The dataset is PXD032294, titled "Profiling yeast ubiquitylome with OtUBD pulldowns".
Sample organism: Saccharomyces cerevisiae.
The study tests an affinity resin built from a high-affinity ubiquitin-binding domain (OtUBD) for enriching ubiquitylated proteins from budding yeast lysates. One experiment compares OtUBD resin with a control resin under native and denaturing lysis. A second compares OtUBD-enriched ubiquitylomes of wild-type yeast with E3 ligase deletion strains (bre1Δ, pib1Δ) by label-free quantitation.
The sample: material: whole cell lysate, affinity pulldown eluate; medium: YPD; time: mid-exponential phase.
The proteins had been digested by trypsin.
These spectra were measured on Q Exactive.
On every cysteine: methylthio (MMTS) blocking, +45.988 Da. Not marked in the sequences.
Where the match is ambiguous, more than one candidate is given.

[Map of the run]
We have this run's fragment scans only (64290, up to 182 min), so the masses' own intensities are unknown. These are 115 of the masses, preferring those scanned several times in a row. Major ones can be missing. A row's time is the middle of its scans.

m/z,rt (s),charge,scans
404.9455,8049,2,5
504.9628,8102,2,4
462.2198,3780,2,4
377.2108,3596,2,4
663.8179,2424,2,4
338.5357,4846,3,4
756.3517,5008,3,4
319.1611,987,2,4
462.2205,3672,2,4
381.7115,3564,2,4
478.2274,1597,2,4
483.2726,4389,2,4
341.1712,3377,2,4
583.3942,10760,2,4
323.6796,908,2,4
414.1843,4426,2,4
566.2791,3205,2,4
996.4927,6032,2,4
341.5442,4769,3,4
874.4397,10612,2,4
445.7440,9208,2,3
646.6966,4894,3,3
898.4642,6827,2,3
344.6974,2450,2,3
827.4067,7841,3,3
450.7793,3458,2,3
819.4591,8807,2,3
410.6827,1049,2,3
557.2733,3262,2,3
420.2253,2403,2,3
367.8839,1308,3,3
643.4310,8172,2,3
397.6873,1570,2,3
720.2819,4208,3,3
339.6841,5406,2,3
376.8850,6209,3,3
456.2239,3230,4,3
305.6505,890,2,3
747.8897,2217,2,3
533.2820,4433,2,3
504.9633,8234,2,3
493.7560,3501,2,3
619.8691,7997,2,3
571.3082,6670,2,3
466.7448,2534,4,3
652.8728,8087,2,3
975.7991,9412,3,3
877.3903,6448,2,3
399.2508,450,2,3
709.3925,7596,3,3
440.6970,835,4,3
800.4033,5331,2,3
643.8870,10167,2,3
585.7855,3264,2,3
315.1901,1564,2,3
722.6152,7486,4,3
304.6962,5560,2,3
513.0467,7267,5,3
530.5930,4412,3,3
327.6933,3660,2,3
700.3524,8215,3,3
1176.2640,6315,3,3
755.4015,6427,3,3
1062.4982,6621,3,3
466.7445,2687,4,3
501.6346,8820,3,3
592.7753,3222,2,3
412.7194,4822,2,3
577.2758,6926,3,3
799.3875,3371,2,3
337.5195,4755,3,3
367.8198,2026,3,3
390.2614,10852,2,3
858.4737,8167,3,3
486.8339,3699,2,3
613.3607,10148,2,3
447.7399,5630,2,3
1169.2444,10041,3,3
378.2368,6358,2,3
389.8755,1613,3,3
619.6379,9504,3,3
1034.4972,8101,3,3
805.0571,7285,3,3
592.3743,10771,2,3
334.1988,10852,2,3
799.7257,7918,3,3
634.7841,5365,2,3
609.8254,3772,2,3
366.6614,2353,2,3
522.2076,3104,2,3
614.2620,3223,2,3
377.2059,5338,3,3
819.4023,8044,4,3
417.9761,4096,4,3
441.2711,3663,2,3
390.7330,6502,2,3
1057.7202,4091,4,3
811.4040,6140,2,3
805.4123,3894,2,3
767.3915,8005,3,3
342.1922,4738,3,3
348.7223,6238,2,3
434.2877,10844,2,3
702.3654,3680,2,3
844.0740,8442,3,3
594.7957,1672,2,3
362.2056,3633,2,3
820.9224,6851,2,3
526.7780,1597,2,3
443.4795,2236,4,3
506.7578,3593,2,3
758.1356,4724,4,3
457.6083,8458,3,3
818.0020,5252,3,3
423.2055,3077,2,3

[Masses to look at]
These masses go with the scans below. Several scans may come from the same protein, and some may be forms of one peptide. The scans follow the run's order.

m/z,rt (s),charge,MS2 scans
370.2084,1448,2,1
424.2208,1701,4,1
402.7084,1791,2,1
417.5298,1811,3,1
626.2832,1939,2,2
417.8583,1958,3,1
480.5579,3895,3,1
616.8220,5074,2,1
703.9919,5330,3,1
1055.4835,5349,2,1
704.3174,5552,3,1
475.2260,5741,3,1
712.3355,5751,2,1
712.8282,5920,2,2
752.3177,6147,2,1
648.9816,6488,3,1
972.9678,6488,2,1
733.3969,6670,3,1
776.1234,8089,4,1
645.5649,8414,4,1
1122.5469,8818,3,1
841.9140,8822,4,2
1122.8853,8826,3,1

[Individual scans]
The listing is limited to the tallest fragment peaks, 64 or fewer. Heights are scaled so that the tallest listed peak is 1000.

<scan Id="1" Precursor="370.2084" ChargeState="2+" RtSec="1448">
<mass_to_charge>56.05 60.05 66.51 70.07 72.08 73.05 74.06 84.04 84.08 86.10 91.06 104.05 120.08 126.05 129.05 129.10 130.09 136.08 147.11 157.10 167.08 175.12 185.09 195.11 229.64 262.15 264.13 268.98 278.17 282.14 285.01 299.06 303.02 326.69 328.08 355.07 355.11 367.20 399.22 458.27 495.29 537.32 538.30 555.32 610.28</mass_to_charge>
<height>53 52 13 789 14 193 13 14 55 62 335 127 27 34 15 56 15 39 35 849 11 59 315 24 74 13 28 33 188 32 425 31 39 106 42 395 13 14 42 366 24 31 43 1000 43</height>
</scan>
Proposed sequence: SPPPVSR (confidence 99%)
Protein: Protein PAL1 (PAL1, Q05518)
Interpreted peaks: 555.32 [y5] | 157.10 [a2] | 70.07 [imm P] | 458.27 [y4] | 185.09 [b2] | 278.17 [y5++] | 326.69 [y6++] | 229.64 [y4++] | 175.12 [y1] | 60.05 [a1] | 538.30 [y5-NH3] | 282.14 [b3] | 537.32 [y5-H2O] | 264.13 [b3-H2O] | 195.11 [internal-PP] | 72.08 [imm V] | 262.15 [y2] | 167.08 [b2-H2O]

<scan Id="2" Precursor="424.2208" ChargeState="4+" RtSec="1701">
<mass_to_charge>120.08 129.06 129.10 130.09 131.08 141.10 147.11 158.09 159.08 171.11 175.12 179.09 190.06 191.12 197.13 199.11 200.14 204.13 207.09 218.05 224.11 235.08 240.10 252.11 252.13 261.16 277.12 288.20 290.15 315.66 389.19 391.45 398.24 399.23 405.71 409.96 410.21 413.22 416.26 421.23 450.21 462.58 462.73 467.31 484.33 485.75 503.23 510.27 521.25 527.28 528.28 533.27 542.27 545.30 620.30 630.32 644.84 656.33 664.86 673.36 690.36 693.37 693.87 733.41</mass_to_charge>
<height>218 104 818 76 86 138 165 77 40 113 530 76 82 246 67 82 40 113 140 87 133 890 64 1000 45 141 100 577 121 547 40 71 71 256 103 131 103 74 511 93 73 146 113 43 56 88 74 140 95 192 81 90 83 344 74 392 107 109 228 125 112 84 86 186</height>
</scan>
Proposed sequence: NHPTAKEEK[GG]EQLR (confidence 80%); or NHPTAK[GG]EEKEQLR (confidence 10%)
The peaks do not settle the modification site.
Protein: Protein PAL1 (PAL1, Q05518)
Interpreted peaks, assuming the first: 252.11 [b2] | 235.08 [b2-NH3] | 288.20 [y2] | 175.12 [y1] | 416.26 [y3] | 545.30 [y4] | 399.23 [y3-NH3] | 527.28 [internal-PTAKE] | 224.11 [a2] | 673.36 [y10++] | 171.11 [internal-PT-CO] | 521.25 [b5] | 199.11 [internal-PT] | 528.28 [y4-NH3] | 158.09 [y1-NH3] | 503.23 [b5-H2O] | 450.21 [b4] | 398.24 [internal-PTAK] | 200.14 [internal-AK]

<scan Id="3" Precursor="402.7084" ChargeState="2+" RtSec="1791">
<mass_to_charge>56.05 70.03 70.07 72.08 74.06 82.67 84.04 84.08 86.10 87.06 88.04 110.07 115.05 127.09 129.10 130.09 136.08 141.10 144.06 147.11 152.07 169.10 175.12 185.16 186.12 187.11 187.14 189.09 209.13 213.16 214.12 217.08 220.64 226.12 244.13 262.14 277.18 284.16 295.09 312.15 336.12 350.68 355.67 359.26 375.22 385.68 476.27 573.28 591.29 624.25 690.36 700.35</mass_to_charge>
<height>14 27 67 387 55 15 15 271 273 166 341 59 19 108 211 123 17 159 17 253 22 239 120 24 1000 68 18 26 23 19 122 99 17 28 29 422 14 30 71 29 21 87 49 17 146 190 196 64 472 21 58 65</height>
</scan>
Proposed sequence: NVDTIDK (confidence 99%)
Protein: Protein PAL1 (PAL1, Q05518) (or a close relative)
Interpreted peaks: 186.12 [a2] | 591.29 [y5] | 262.14 [y2] | 72.08 [imm V] | 88.04 [imm D] | 86.10 [imm L/I] | 84.08 [imm K-NH3] | 147.11 [y1] | 129.10 [y1-H2O] | 476.27 [y4] | 87.06 [a1] | 375.22 [y3] | 130.09 [y1-NH3] | 214.12 [b2] | 217.08 [internal-DT] | 573.28 [y5-H2O] | 690.36 [y6] | 74.06 [imm T] | 244.13 [y2-H2O] | 189.09 [internal-DT-CO]

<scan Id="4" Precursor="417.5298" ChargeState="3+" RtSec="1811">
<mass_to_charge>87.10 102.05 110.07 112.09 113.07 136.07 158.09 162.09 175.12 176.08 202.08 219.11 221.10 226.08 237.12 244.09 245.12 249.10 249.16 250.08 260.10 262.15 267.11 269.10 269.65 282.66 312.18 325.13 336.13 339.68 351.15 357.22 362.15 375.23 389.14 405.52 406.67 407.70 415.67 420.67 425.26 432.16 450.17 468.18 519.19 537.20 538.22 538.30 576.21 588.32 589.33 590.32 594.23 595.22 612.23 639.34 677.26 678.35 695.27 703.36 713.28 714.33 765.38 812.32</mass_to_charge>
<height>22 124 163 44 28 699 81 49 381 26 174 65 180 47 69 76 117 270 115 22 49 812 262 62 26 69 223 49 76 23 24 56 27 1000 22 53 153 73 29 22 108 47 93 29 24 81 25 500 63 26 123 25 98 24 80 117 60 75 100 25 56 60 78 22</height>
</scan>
Proposed sequence: EHSNSGTYISR (confidence 99%)
Protein: Protein PAL1 (PAL1, Q05518)
Interpreted peaks: 375.23 [y3] | 262.15 [y2] | 136.07 [imm Y] | 538.30 [y4] | 175.12 [y1] | 249.10 [b2-H2O] | 267.11 [b2] | 110.07 [imm H] | 102.05 [a1] | 245.12 [y2-NH3] | 639.34 [y5] | 695.27 [b7-H2O] | 594.23 [b6-H2O] | 450.17 [b4-H2O] | 158.09 [y1-NH3] | 537.20 [b5-H2O] | 612.23 [b6] | 765.38 [y7-H2O] | 336.13 [b3-H2O] | 678.35 [y6-H2O] | 269.10 [b5-H2O++] | 357.22 [y3-H2O] | 713.28 [b7] | 226.08 [b4-NH3++] | 112.09 [imm R-NH3] | 468.18 [b4] | 269.65 [y4++] | 339.68 [y6-H2O++]

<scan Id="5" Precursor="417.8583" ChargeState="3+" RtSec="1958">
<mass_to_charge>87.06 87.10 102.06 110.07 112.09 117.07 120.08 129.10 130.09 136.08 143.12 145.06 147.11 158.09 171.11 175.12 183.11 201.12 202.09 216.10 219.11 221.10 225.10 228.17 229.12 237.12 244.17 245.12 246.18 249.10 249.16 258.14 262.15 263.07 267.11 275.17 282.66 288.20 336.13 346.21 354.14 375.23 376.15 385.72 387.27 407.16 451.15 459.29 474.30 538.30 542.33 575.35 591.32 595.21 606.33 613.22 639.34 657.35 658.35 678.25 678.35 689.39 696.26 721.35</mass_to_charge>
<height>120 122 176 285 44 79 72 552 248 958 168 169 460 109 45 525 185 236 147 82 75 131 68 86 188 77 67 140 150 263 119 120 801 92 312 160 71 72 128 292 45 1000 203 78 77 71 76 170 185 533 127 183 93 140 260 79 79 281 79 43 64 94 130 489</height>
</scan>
Compared with scan 4, the neutral mass is about 0.99 Da heavier. Recurring here: scan 4's b2, y1, y2, y3, y4 and y5. Shifted by that mass: scan 4's b6 to 613.22.
Proposed sequence: EHSN[Deamidated]SGTYISR (confidence 98%)
Protein: Protein PAL1 (PAL1, Q05518)
Interpreted peaks: 375.23 [y3] | 136.08 [imm Y] | 262.15 [y2] | 538.30 [y4] | 175.12 [y1] | 267.11 [b2] | 110.07 [imm H] | 249.10 [b2-H2O] | 201.12 [internal-IS] | 183.11 [internal-IS-H2O] | 102.06 [a1] | 145.06 [internal-SG] | 595.21 [b6-H2O] | 245.12 [y2-NH3] | 696.26 [b7-H2O] | 336.13 [b3-H2O] | 158.09 [y1-NH3] | 639.34 [y5] | 117.07 [internal-SG-CO] | 613.22 [b6] | 451.15 [b4-H2O] | 225.10 [internal-HS] | 678.35 [y6-H2O] | 354.14 [b3] | 112.09 [imm R-NH3]

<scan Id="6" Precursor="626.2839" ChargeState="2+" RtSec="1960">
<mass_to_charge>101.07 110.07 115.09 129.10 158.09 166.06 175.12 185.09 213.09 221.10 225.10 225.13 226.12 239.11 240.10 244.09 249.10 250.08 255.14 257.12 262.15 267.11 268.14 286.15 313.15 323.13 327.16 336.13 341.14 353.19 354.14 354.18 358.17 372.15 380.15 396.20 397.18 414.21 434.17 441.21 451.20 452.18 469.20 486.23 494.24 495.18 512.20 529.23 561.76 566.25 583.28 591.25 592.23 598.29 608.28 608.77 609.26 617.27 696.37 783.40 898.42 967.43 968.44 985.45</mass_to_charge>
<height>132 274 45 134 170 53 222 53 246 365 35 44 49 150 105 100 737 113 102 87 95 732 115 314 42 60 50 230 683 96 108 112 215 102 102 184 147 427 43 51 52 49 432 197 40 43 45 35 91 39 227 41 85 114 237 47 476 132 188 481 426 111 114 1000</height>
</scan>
Same neutral mass as scan 5, at another charge and at about the same time. The peaks in common include scan 5's b2, b3, y1 and y2.
Proposed sequence: EHSN[Deamidated]SGTYISR (confidence 99%)
Protein: Protein PAL1 (PAL1, Q05518)
Interpreted peaks: 985.45 [y9] | 249.10 [b2-H2O] | 267.11 [b2] | 783.40 [y7] | 898.42 [y8] | 110.07 [imm H] | 336.13 [b3-H2O] | 175.12 [y1] | 696.37 [y6] | 158.09 [y1-NH3] | 239.11 [a2] | 617.27 [precursor-H2O++] | 968.44 [y9-NH3] | 354.14 [b3] | 262.15 [y2] | 561.76 [y10++] | 225.10 [internal-HS]

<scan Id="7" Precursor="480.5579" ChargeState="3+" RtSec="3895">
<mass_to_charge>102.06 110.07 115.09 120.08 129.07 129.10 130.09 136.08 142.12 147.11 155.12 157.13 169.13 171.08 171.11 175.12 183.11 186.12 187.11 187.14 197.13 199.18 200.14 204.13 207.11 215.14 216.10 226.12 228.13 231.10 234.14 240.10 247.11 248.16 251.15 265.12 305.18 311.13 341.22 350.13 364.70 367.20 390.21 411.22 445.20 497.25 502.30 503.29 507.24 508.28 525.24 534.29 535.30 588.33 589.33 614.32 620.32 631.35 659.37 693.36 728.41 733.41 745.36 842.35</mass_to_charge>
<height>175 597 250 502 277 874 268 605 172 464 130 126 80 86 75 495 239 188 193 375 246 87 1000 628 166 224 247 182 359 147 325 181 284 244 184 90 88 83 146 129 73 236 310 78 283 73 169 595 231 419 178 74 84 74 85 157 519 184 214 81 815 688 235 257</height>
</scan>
Proposed sequence: TNSFDM[Oxidation]PQLNTR (confidence 99%)
Protein: Protein PAL1 (PAL1, Q05518)
Interpreted peaks: 728.41 [y6] | 503.29 [y4] | 120.08 [imm F] | 175.12 [y1] | 390.21 [y3] | 216.10 [b2] | 631.35 [y5] | 614.32 [y5-NH3] | 364.70 [y6++]

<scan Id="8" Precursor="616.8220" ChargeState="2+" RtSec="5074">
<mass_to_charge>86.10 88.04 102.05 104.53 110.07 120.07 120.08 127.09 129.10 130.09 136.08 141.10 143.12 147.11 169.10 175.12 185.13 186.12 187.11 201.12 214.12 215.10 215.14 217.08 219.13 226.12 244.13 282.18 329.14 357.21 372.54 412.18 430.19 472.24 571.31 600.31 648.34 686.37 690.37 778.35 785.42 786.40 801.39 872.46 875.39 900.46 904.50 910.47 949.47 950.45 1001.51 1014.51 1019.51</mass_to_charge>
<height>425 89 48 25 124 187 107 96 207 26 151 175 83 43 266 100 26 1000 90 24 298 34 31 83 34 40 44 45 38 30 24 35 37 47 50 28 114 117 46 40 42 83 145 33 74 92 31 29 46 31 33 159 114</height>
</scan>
Relative to scan 3, this peptide measures about 428.23 Da heavier. The peaks in common include that scan's b2. Moved by the same mass: scan 3's y2 to 690.37 (y6 here), y4 to 904.50 (y8 here), y5 to 1019.51 (y9 here).
Proposed sequence: NVDTIDKLDVT (confidence 99%)
Protein: Protein PAL1 (PAL1, Q05518)
Interpreted peaks: 186.12 [a2] | 86.10 [imm L/I] | 214.12 [b2] | 120.07 [y1] | 1014.51 [b9] | 1019.51 [y9] | 187.11 [internal-VD-CO] | 88.04 [imm D] | 217.08 [internal-DT] | 786.40 [b7] | 102.05 [y1-H2O] | 472.24 [internal-DKLD] | 690.37 [y6] | 244.13 [internal-DK] | 329.14 [b3] | 430.19 [b4] | 412.18 [b4-H2O] | 215.10 [internal-VD] | 219.13 [y2] | 1001.51 [y9-H2O] | 215.14 [internal-TI] | 904.50 [y8] | 357.21 [internal-IDK] | 201.12 [y2-H2O]

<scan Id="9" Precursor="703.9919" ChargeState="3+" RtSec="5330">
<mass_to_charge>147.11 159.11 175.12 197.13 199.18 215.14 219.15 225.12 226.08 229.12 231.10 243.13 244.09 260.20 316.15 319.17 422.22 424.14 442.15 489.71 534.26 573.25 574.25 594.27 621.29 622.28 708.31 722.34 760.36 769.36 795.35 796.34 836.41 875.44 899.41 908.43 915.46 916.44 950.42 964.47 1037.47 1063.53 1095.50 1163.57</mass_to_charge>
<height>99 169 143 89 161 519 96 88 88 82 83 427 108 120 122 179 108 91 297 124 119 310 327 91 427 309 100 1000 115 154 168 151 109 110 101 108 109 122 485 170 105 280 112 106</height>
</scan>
Proposed sequence: ENTDLPPSYEEITSTNGSR (confidence 90%)
Protein: Protein PAL1 (PAL1, Q05518)
Interpreted peaks: 722.34 [y7] | 621.29 [y6] | 574.25 [internal-PPSYE] | 573.25 [b5] | 442.15 [b4-H2O] | 319.17 [y3] | 964.47 [y9] | 769.36 [y14++] | 175.12 [y1] | 534.26 [y5] | 244.09 [b2] | 226.08 [b2-H2O]

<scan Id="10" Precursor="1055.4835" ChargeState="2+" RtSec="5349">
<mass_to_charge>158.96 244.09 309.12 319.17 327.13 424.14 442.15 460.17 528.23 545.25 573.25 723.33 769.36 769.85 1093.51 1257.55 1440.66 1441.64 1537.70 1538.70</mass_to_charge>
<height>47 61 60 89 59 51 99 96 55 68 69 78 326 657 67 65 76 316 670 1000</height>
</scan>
Same neutral mass as scan 9, at another charge and at about the same time. The peaks in common include scan 9's b2, b5, y3 and y14++.
Proposed sequence: ENTDLPPSYEEITSTNGSR (confidence 90%)
Protein: Protein PAL1 (PAL1, Q05518)
Interpreted peaks: 1538.70 [y14 13C] | 1537.70 [y14] | 769.36 [y14++] | 442.15 [b4-H2O] | 460.17 [b4] | 319.17 [y3] | 1440.66 [y13] | 573.25 [b5] | 545.25 [a5] | 1093.51 [y10] | 244.09 [b2] | 327.13 [b3-H2O]

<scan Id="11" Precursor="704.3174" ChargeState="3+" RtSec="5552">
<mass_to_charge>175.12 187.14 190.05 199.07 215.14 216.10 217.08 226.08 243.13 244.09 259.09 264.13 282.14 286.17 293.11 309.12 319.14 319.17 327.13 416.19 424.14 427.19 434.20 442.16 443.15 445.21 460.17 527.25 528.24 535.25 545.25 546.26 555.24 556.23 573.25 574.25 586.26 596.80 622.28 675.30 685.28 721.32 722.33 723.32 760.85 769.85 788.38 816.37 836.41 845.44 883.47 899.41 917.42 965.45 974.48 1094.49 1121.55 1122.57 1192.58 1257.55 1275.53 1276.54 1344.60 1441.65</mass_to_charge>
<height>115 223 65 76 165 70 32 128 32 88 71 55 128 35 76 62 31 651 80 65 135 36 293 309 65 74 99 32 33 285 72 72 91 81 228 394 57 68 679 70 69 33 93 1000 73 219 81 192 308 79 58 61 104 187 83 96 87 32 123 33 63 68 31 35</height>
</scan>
Compared with scan 9, the neutral mass is about 0.98 Da heavier. Shared peaks include scan 9's b2, b5, y1 and y3. Shifted by that mass, divided by the ion's charge: scan 9's y5 to 535.25, y6 to 622.28, y7 to 723.32, y9 to 965.45, y14++ to 769.85.
Proposed sequence: ENTDLPPSYEEITSTN[Deamidated]GSR (confidence 99%)
Protein: Protein PAL1 (PAL1, Q05518)
Interpreted peaks: 723.32 [y7] | 622.28 [y6] | 319.17 [y3] | 574.25 [internal-PPSYE] | 442.16 [b4-H2O] | 836.41 [y8] | 434.20 [y4] | 535.25 [y5] | 573.25 [b5] | 187.14 [internal-IT-CO] | 769.85 [y14++] | 965.45 [y9] | 215.14 [internal-IT] | 282.14 [internal-PPS] | 226.08 [b2-H2O] | 175.12 [y1] | 460.17 [b4] | 1094.49 [y10] | 555.24 [b5-H2O] | 244.09 [b2] | 327.13 [b3-H2O] | 199.07 [internal-TD-H2O] | 293.11 [internal-YE] | 445.21 [internal-PPSY] | 760.85 [y14-H2O++] | 545.25 [a5] | 259.09 [internal-EE] | 216.10 [a2] | 1276.54 [b11 13C] | 416.19 [y4-H2O] | 1275.53 [b11] | 264.13 [internal-PPS-H2O] | 1441.65 [y13] | 721.32 [y13++] | 1257.55 [y11] | 217.08 [internal-TD] | 243.13 [internal-EI] | 1344.60 [y12]

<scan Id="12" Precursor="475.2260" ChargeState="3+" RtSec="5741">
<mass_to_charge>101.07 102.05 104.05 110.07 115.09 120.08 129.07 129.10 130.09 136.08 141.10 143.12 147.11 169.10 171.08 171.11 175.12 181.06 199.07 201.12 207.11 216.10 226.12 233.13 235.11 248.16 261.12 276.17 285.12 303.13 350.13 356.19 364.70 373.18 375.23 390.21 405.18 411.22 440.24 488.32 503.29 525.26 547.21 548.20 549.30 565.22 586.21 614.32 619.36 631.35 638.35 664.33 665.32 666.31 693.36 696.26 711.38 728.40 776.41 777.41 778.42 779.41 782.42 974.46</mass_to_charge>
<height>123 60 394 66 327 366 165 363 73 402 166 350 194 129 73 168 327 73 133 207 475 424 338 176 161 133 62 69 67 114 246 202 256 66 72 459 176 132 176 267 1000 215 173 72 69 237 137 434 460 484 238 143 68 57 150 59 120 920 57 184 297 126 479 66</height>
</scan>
Relative to scan 7, the neutral mass is about 16.00 Da lighter. Recurring here: scan 7's b2, y1, y3, y4, y5, y6 and y6++.
Proposed sequence: TNSFDMPQLNTR (confidence 99%)
Protein: Protein PAL1 (PAL1, Q05518)
Interpreted peaks: 503.29 [y4] | 728.40 [y6] | 631.35 [y5] | 207.11 [internal-SF-CO] | 390.21 [y3] | 614.32 [y5-NH3] | 216.10 [b2] | 104.05 [imm M] | 120.08 [imm F] | 226.12 [internal-PQ] | 175.12 [y1] | 364.70 [y6++] | 350.13 [internal-SFD] | 565.22 [b5] | 356.19 [y6-NH3++] | 547.21 [b5-H2O] | 235.11 [internal-SF] | 199.07 [b2-NH3] | 101.07 [imm Q] | 711.38 [y6-NH3] | 303.13 [b3] | 548.20 [b5-NH3] | 276.17 [y2] | 285.12 [b3-H2O] | 373.18 [y3-NH3] | 974.46 [y8] | 696.26 [b6]

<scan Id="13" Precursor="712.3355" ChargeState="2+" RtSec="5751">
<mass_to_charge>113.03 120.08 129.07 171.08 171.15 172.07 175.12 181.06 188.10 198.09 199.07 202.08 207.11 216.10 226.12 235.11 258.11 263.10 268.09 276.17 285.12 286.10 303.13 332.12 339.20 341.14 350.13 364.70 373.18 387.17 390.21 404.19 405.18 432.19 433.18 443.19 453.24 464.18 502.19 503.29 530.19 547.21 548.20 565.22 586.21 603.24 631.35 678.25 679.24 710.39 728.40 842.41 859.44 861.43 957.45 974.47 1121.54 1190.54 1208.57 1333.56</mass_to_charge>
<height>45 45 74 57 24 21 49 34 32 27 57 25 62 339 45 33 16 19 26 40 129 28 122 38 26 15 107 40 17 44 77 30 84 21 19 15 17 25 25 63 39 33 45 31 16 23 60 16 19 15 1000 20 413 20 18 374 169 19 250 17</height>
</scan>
Same neutral mass as scan 12, at another charge and at about the same time. Recurring here: that scan's y1, y2, y3, y4, y5, y6, y6++ and y8.
Proposed sequence: TNSFDMPQLNTR (confidence 99%)
Protein: Protein PAL1 (PAL1, Q05518)
Interpreted peaks: 728.40 [y6] | 859.44 [y7] | 974.47 [y8] | 216.10 [b2] | 1208.57 [y10] | 1121.54 [y9] | 285.12 [b3-H2O] | 303.13 [b3] | 350.13 [internal-SFD] | 390.21 [y3] | 503.29 [y4] | 207.11 [internal-SF-CO] | 631.35 [y5] | 199.07 [b2-NH3] | 175.12 [y1] | 548.20 [b5-NH3] | 120.08 [imm F] | 226.12 [internal-PQ] | 364.70 [y6++] | 276.17 [y2] | 332.12 [internal-SFD-H2O] | 235.11 [internal-SF] | 547.21 [b5-H2O] | 188.10 [a2] | 565.22 [b5] | 198.09 [b2-H2O] | 339.20 [internal-PQL] | 202.08 [internal-NS] | 464.18 [internal-NSFD] | 432.19 [b4-H2O] | 842.41 [y7-NH3] | 263.10 [internal-FD] | 957.45 [y8-NH3] | 453.24 [internal-PQLN] | 373.18 [y3-NH3] | 678.25 [b6-H2O] | 710.39 [y6-H2O]

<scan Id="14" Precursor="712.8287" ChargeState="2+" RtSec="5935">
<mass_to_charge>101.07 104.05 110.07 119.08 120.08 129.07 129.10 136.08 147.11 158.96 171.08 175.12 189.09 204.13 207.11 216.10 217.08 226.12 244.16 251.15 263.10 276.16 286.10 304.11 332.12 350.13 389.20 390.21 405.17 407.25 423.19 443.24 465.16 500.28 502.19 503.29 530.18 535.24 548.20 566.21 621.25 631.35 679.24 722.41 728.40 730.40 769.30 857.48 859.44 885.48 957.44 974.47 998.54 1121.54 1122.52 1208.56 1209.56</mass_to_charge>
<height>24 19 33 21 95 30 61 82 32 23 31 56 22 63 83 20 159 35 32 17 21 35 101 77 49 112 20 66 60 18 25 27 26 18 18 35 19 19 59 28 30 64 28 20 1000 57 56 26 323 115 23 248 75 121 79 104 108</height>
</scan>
Compared with scan 13, the neutral mass is about 0.99 Da heavier. The peaks in common include that scan's y3, y4, y5, y6, y7, y8, y9 and y10. Moved by the same mass: scan 13's b2 to 217.08, b3 to 304.11, b5 to 566.21.
Proposed sequence: TN[Deamidated]SFDMPQLNTR (confidence 95%)
Protein: Protein PAL1 (PAL1, Q05518)
Interpreted peaks: 728.40 [y6] | 859.44 [y7] | 974.47 [y8] | 217.08 [b2] | 1121.54 [y9] | 350.13 [internal-N[Deamidated]SF] | 1209.56 [y10 13C] | 1208.56 [y10] | 286.10 [b3-H2O] | 120.08 [imm F] | 304.11 [b3] | 390.21 [y3] | 631.35 [y5] | 548.20 [b5-H2O] | 175.12 [y1] | 332.12 [internal-N[Deamidated]SF-H2O] | 503.29 [y4] | 226.12 [internal-PQ] | 276.16 [y2] | 566.21 [b5] | 679.24 [b6-H2O] | 465.16 [internal-N[Deamidated]SFD] | 101.07 [imm Q] | 957.44 [y8-NH3] | 189.09 [a2] | 263.10 [internal-FD] | 216.10 [internal-NT] | 104.05 [imm M]

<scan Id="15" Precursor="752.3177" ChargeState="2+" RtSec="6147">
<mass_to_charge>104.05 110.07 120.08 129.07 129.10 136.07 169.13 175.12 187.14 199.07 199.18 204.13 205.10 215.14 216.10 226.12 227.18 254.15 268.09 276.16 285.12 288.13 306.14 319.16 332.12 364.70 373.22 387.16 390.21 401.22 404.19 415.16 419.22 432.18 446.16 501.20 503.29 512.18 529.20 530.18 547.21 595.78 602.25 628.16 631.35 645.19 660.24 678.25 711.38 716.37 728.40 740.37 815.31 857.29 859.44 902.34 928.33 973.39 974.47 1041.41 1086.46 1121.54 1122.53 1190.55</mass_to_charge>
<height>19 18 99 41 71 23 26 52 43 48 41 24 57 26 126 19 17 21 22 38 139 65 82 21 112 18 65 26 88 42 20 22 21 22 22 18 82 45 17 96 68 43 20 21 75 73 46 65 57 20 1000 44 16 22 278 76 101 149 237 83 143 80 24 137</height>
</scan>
Compared with scan 13, the neutral mass is about 79.96 Da heavier. Recurring here: scan 13's y3, y4, y5, y6, y6++, y7, y8 and y9. Shifted by that mass: that scan's b5 to 645.19.
Proposed sequence: TNS[Phospho]FDMPQLNTR (confidence 99%)
Protein: Protein PAL1 (PAL1, Q05518)
Interpreted peaks: 728.40 [y6] | 859.44 [y7] | 974.47 [y8] | 285.12 [b3-H3PO4] | 1190.55 [y10-H3PO4] | 216.10 [b2] | 120.08 [imm F] | 390.21 [y3] | 503.29 [y4] | 1121.54 [y9] | 631.35 [y5] | 645.19 [b5] | 547.21 [b5-H3PO4] | 678.25 [b6-H3PO4] | 711.38 [y6-NH3] | 175.12 [y1] | 199.07 [b2-NH3] | 595.78 [y10-H3PO4++] | 276.16 [y2] | 432.18 [b4-H3PO4] | 628.16 [b5-NH3] | 104.05 [imm M] | 226.12 [internal-PQ] | 364.70 [y6++]

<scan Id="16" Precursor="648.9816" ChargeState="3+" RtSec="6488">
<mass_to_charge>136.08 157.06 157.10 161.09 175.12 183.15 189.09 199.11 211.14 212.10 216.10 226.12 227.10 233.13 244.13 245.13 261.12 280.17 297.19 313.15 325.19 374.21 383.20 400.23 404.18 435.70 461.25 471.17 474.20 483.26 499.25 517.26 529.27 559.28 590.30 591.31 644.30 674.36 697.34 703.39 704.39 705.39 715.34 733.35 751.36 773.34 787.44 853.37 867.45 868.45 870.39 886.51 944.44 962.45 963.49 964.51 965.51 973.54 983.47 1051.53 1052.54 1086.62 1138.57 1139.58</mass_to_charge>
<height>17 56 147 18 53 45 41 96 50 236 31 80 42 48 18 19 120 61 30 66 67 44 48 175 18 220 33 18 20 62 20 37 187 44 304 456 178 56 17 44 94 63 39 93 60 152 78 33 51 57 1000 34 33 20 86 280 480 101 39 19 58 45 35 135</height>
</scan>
Proposed sequence: TSSQLSFPNIPEDEPQR (confidence 99%)
Protein: Protein PAL1 (PAL1, Q05518)
Interpreted peaks: 870.39 [y7] | 435.70 [y7++] | 529.27 [y4] | 644.30 [y5] | 400.23 [y3] | 773.34 [y6] | 733.35 [b7-H2O] | 325.19 [internal-PNI] | 751.36 [b7] | 175.12 [y1] | 383.20 [y3-NH3] | 189.09 [b2] | 983.47 [y8] | 517.26 [b5] | 853.37 [y7-NH3] | 944.44 [b9-H2O] | 499.25 [b5-H2O] | 962.45 [b9] | 161.09 [a2] | 404.18 [b4] | 471.17 [internal-PEDE]

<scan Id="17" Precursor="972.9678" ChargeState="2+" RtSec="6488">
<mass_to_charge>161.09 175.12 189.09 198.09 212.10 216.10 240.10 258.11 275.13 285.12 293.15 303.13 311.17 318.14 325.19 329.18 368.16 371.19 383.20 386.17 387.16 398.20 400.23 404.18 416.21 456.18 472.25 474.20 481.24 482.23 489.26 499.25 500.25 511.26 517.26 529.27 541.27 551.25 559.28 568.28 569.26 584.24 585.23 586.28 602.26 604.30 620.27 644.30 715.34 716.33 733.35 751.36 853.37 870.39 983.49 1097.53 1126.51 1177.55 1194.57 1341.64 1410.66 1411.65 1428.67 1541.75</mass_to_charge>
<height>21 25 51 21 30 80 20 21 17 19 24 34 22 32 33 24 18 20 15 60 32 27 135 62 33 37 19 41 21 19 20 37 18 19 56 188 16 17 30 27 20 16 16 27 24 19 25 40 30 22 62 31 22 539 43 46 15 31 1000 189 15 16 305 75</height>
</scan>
Same neutral mass as scan 16, in a different charge state and at about the same time. Shared peaks include that scan's b5, b7, y1, y3, y4, y5, y7 and y8.
Proposed sequence: TSSQLSFPNIPEDEPQR (confidence 99%)
Protein: Protein PAL1 (PAL1, Q05518)
Interpreted peaks: 1194.57 [y10] | 870.39 [y7] | 1428.67 [y12] | 1341.64 [y11] | 529.27 [y4] | 400.23 [y3] | 216.10 [internal-SQ] | 1541.75 [y13] | 733.35 [b7-H2O] | 404.18 [b4] | 386.17 [b4-H2O] | 517.26 [b5] | 189.09 [b2] | 1097.53 [y9] | 983.49 [y8] | 644.30 [y5] | 499.25 [b5-H2O] | 303.13 [internal-SSQ] | 416.21 [internal-SSQL] | 325.19 [internal-PNI] | 751.36 [b7] | 1177.55 [y10-NH3] | 212.10 [internal-PN] | 586.28 [b6-H2O] | 175.12 [y1] | 329.18 [internal-SQL] | 853.37 [y7-NH3] | 311.17 [internal-SQL-H2O] | 258.11 [b3-H2O] | 161.09 [a2] | 198.09 [internal-SQ-H2O] | 489.26 [a5] | 285.12 [internal-SSQ-H2O] | 604.30 [b6] | 511.26 [y4-H2O] | 1411.65 [y12-NH3] | 383.20 [y3-NH3] | 1410.66 [y12-H2O]

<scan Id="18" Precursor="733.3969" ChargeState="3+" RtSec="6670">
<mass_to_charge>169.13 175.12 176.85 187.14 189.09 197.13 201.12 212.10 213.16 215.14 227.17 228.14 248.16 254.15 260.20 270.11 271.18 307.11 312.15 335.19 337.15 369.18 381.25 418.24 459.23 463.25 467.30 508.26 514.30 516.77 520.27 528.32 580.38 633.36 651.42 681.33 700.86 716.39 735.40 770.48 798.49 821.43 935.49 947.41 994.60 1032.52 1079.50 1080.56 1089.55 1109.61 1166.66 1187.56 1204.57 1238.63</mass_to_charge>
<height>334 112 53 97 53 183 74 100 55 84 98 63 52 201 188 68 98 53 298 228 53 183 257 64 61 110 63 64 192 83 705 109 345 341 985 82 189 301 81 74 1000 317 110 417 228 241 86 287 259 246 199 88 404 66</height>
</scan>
Proposed sequence: KAAPVLAFPVDGPNSTIGGASTK (confidence 99%)
Protein: Protein PAL1 (PAL1, Q05518)
Interpreted peaks: 798.49 [b8] | 651.42 [b7] | 520.27 [y6] | 1204.57 [y13] | 580.38 [b6] | 633.36 [y7] | 169.13 [internal-PV-CO] | 821.43 [y9] | 716.39 [y8-H2O] | 312.15 [internal-PVD] | 1089.55 [y12] | 381.25 [internal-APVL] | 1032.52 [y11] | 994.60 [b10] | 335.19 [y3] | 254.15 [b3-NH3] | 1166.66 [b12] | 700.86 [y15++] | 369.18 [internal-PVDG] | 197.13 [internal-PV] | 935.49 [y10] | 463.25 [y5] | 528.32 [internal-PVLAF] | 212.10 [internal-PN] | 271.18 [b3] | 187.14 [internal-TI-CO] | 1187.56 [y13-NH3] | 215.14 [internal-TI] | 516.77 [y11++] | 270.11 [internal-DGP] | 508.26 [y11-NH3++] | 228.14 [internal-IGG] | 467.30 [b5] | 459.23 [internal-FPVD] | 213.16 [internal-VL] | 189.09 [internal-ST] | 248.16 [y2]

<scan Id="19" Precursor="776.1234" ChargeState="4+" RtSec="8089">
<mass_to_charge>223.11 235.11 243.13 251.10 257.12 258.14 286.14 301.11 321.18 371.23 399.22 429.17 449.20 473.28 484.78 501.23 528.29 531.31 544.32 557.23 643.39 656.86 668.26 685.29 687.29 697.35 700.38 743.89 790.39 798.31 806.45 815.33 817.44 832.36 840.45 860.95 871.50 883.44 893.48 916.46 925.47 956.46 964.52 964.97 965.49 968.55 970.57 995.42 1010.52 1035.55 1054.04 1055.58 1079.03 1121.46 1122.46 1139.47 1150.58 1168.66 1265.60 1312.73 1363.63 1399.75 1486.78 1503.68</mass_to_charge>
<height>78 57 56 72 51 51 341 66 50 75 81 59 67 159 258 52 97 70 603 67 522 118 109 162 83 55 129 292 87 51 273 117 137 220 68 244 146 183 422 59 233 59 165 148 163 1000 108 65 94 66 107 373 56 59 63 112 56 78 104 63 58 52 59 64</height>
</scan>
Proposed sequence: NADQQGAFYSGLESFSSGSLSPPSRPLSSK (confidence 99%)
Protein: Protein PAL1 (PAL1, Q05518)
Interpreted peaks: 968.55 [y9] | 1055.58 [y10] | 743.89 [y15++] | 484.78 [y9++] | 860.95 [y17++] | 925.47 [y18++] | 832.36 [b8] | 685.29 [b7] | 871.50 [y8] | 817.44 [y16++] | 700.38 [y14++] | 656.86 [y13++] | 815.33 [b8-NH3] | 1139.47 [b11] | 668.26 [b7-NH3] | 1054.04 [y21++] | 528.29 [y10++] | 1010.52 [y20++] | 1168.66 [y11] | 223.11 [internal-YS-CO] | 251.10 [internal-YS] | 531.31 [y5] | 557.23 [b5] | 301.11 [b3] | 995.42 [b9] | 1312.73 [y13] | 1122.46 [b11-NH3] | 1486.78 [y15] | 429.17 [b4] | 916.46 [y18-H2O++] | 1121.46 [b11-H2O] | 235.11 [internal-SF] | 243.13 [internal-LE] | 1399.75 [y14] | 258.14 [internal-SGL] | 257.12 [internal-QQ] | 321.18 [y3]

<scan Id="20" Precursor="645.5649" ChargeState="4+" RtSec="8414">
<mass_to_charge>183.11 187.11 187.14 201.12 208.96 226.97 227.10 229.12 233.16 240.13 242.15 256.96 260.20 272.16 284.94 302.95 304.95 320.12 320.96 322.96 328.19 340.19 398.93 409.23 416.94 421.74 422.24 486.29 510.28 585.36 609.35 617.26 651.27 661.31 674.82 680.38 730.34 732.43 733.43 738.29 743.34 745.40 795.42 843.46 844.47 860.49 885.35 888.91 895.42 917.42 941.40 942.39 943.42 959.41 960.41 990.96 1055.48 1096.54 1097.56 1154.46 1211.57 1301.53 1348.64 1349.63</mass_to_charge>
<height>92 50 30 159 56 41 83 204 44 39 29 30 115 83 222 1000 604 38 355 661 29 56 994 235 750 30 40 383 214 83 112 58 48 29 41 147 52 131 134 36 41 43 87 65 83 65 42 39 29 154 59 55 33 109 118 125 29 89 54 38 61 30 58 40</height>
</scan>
Proposed sequence: LDVTGLFGGSFHHDGPFDAVTPHR (confidence 99%)
Protein: Protein PAL1 (PAL1, Q05518)
Interpreted peaks: 409.23 [y3] | 510.28 [y4] | 229.12 [b2] | 201.12 [a2] | 917.42 [y17++] | 680.38 [y6] | 990.96 [y18++] | 609.35 [y5] | 1096.54 [y10] | 795.42 [y7] | 1211.57 [y11] | 1348.64 [y12] | 674.82 [y12++] | 743.34 [y13++] | 888.91 [y16++] | 328.19 [b3]

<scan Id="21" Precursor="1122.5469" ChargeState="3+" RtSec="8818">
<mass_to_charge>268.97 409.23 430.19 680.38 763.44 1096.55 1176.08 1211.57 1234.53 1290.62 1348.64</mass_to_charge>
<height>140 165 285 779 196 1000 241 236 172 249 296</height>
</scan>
Proposed sequence: NVDTIDKLDVTGLFGGSFHHDGPFDAVTPHR with an M+1 precursor (confidence 55%); or another sequence or form (confidence 45%)
Protein: Protein PAL1 (PAL1, Q05518), if the peptide is right
Interpreted peaks: 1096.55 [y10] | 680.38 [y6] | 1348.64 [y12] | 430.19 [b4] | 1176.08 [y22++] | 1211.57 [y11] | 409.23 [y3]

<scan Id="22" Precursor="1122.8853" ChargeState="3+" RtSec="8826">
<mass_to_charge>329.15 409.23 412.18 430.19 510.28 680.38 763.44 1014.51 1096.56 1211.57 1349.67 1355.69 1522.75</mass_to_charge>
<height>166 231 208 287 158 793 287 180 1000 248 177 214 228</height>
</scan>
Proposed sequence: NVDTIDKLDVTGLFGGSFHHDGPFDAVTPHR with an M+2 precursor (confidence 90%)
Protein: Protein PAL1 (PAL1, Q05518)
Interpreted peaks: 1096.56 [y10] | 680.38 [y6] | 430.19 [b4] | 1211.57 [y11] | 409.23 [y3] | 412.18 [b4-H2O] | 1014.51 [b9] | 329.15 [b3] | 510.28 [y4]

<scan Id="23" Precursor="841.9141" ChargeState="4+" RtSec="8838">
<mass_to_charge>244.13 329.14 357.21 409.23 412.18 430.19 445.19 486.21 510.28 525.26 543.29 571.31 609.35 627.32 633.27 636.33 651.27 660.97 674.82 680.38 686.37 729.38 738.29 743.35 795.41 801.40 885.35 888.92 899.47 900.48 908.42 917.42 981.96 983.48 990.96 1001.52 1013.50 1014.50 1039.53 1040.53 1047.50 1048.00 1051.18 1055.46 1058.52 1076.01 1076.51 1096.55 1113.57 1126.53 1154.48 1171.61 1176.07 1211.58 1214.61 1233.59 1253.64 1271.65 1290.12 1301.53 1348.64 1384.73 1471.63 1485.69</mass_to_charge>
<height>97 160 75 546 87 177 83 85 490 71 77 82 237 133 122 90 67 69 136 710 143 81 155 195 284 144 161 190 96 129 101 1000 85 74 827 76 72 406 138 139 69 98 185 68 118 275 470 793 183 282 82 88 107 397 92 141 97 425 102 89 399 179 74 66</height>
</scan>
Relative to scan 20, the neutral mass is about 785.40 Da heavier. The peaks in common include scan 20's y10, y11, y12, y12++, y13++, y16++, y17++ and y18++. Moved by the same mass: that scan's b2 to 1014.50 (b9 here), b3 to 1113.57 (b10 here).
Proposed sequence: NVDTIDKLDVTGLFGGSFHHDGPFDAVTPHR (confidence 99%)
Protein: Protein PAL1 (PAL1, Q05518)
Interpreted peaks: 917.42 [y17++] | 990.96 [y18++] | 1096.55 [y10] | 680.38 [y6] | 409.23 [y3] | 510.28 [y4] | 1076.51 [y20++ 13C] | 1271.65 [b12] | 1014.50 [b9] | 1348.64 [y12] | 1211.58 [y11] | 795.41 [y7] | 1126.53 [y21++] | 1076.01 [y20++] | 609.35 [y5] | 743.35 [y13++] | 888.92 [y16++] | 1051.18 [y29+++] | 1113.57 [b10] | 1384.73 [b13] | 430.19 [b4] | 329.14 [b3] | 1233.59 [y23++] | 1040.53 [y9 13C] | 1039.53 [y9] | 674.82 [y12++] | 627.32 [b12-H2O++] | 1176.07 [y22++] | 1290.12 [y24++] | 908.42 [y17-H2O++] | 1048.00 [y19++ 13C] | 244.13 [internal-DK] | 1253.64 [b12-H2O] | 899.47 [b8] | 1214.61 [b11] | 636.33 [b12++] | 412.18 [b4-H2O] | 981.96 [y18-H2O++] | 445.19 [internal-DTID] | 357.21 [internal-IDK] | 525.26 [b5-H2O] | 1047.50 [y19++] | 660.97 [y18+++] | 1485.69 [y13]

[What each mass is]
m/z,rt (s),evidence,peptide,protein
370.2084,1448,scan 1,SPPPVSR,PAL1
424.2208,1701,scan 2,NHPTAKEEK[GG]EQLR (site uncertain),PAL1
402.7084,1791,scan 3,NVDTIDK,PAL1 (or a close relative)
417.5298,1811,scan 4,EHSNSGTYISR,PAL1
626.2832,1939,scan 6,EHSN[Deamidated]SGTYISR,PAL1
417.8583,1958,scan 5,EHSN[Deamidated]SGTYISR,PAL1
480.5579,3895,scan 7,TNSFDM[Oxidation]PQLNTR,PAL1
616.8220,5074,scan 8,NVDTIDKLDVT,PAL1
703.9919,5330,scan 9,ENTDLPPSYEEITSTNGSR,PAL1
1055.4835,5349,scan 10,ENTDLPPSYEEITSTNGSR,PAL1
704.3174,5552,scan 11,ENTDLPPSYEEITSTN[Deamidated]GSR,PAL1
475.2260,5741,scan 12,TNSFDMPQLNTR,PAL1
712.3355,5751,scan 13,TNSFDMPQLNTR,PAL1
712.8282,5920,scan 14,TN[Deamidated]SFDMPQLNTR,PAL1
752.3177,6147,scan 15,TNS[Phospho]FDMPQLNTR,PAL1
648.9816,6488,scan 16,TSSQLSFPNIPEDEPQR,PAL1
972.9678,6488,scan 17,TSSQLSFPNIPEDEPQR,PAL1
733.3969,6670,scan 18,KAAPVLAFPVDGPNSTIGGASTK,PAL1
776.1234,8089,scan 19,NADQQGAFYSGLESFSSGSLSPPSRPLSSK,PAL1
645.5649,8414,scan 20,LDVTGLFGGSFHHDGPFDAVTPHR,PAL1
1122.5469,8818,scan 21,NVDTIDKLDVTGLFGGSFHHDGPFDAVTPHR with an M+1 precursor (uncertain),"PAL1, if the peptide is right"
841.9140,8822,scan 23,NVDTIDKLDVTGLFGGSFHHDGPFDAVTPHR,PAL1
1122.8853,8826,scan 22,NVDTIDKLDVTGLFGGSFHHDGPFDAVTPHR with an M+2 precursor,PAL1

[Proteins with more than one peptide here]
- Scans 1, 2, 3, 4, 5, 6, 7, 8, 9, 10, 11, 12, 13, 14, 15, 16, 17, 18, 19, 20, 22 and 23: 12 peptides of Protein PAL1 (PAL1, Q05518). These scans cover residues 47-105, 121-127, 130-142, 159-177, 193-203, 234-264 and 269-291 of its 499 residues. 1 of the peptides could also come from a close relative. Scan 21 may belong here too.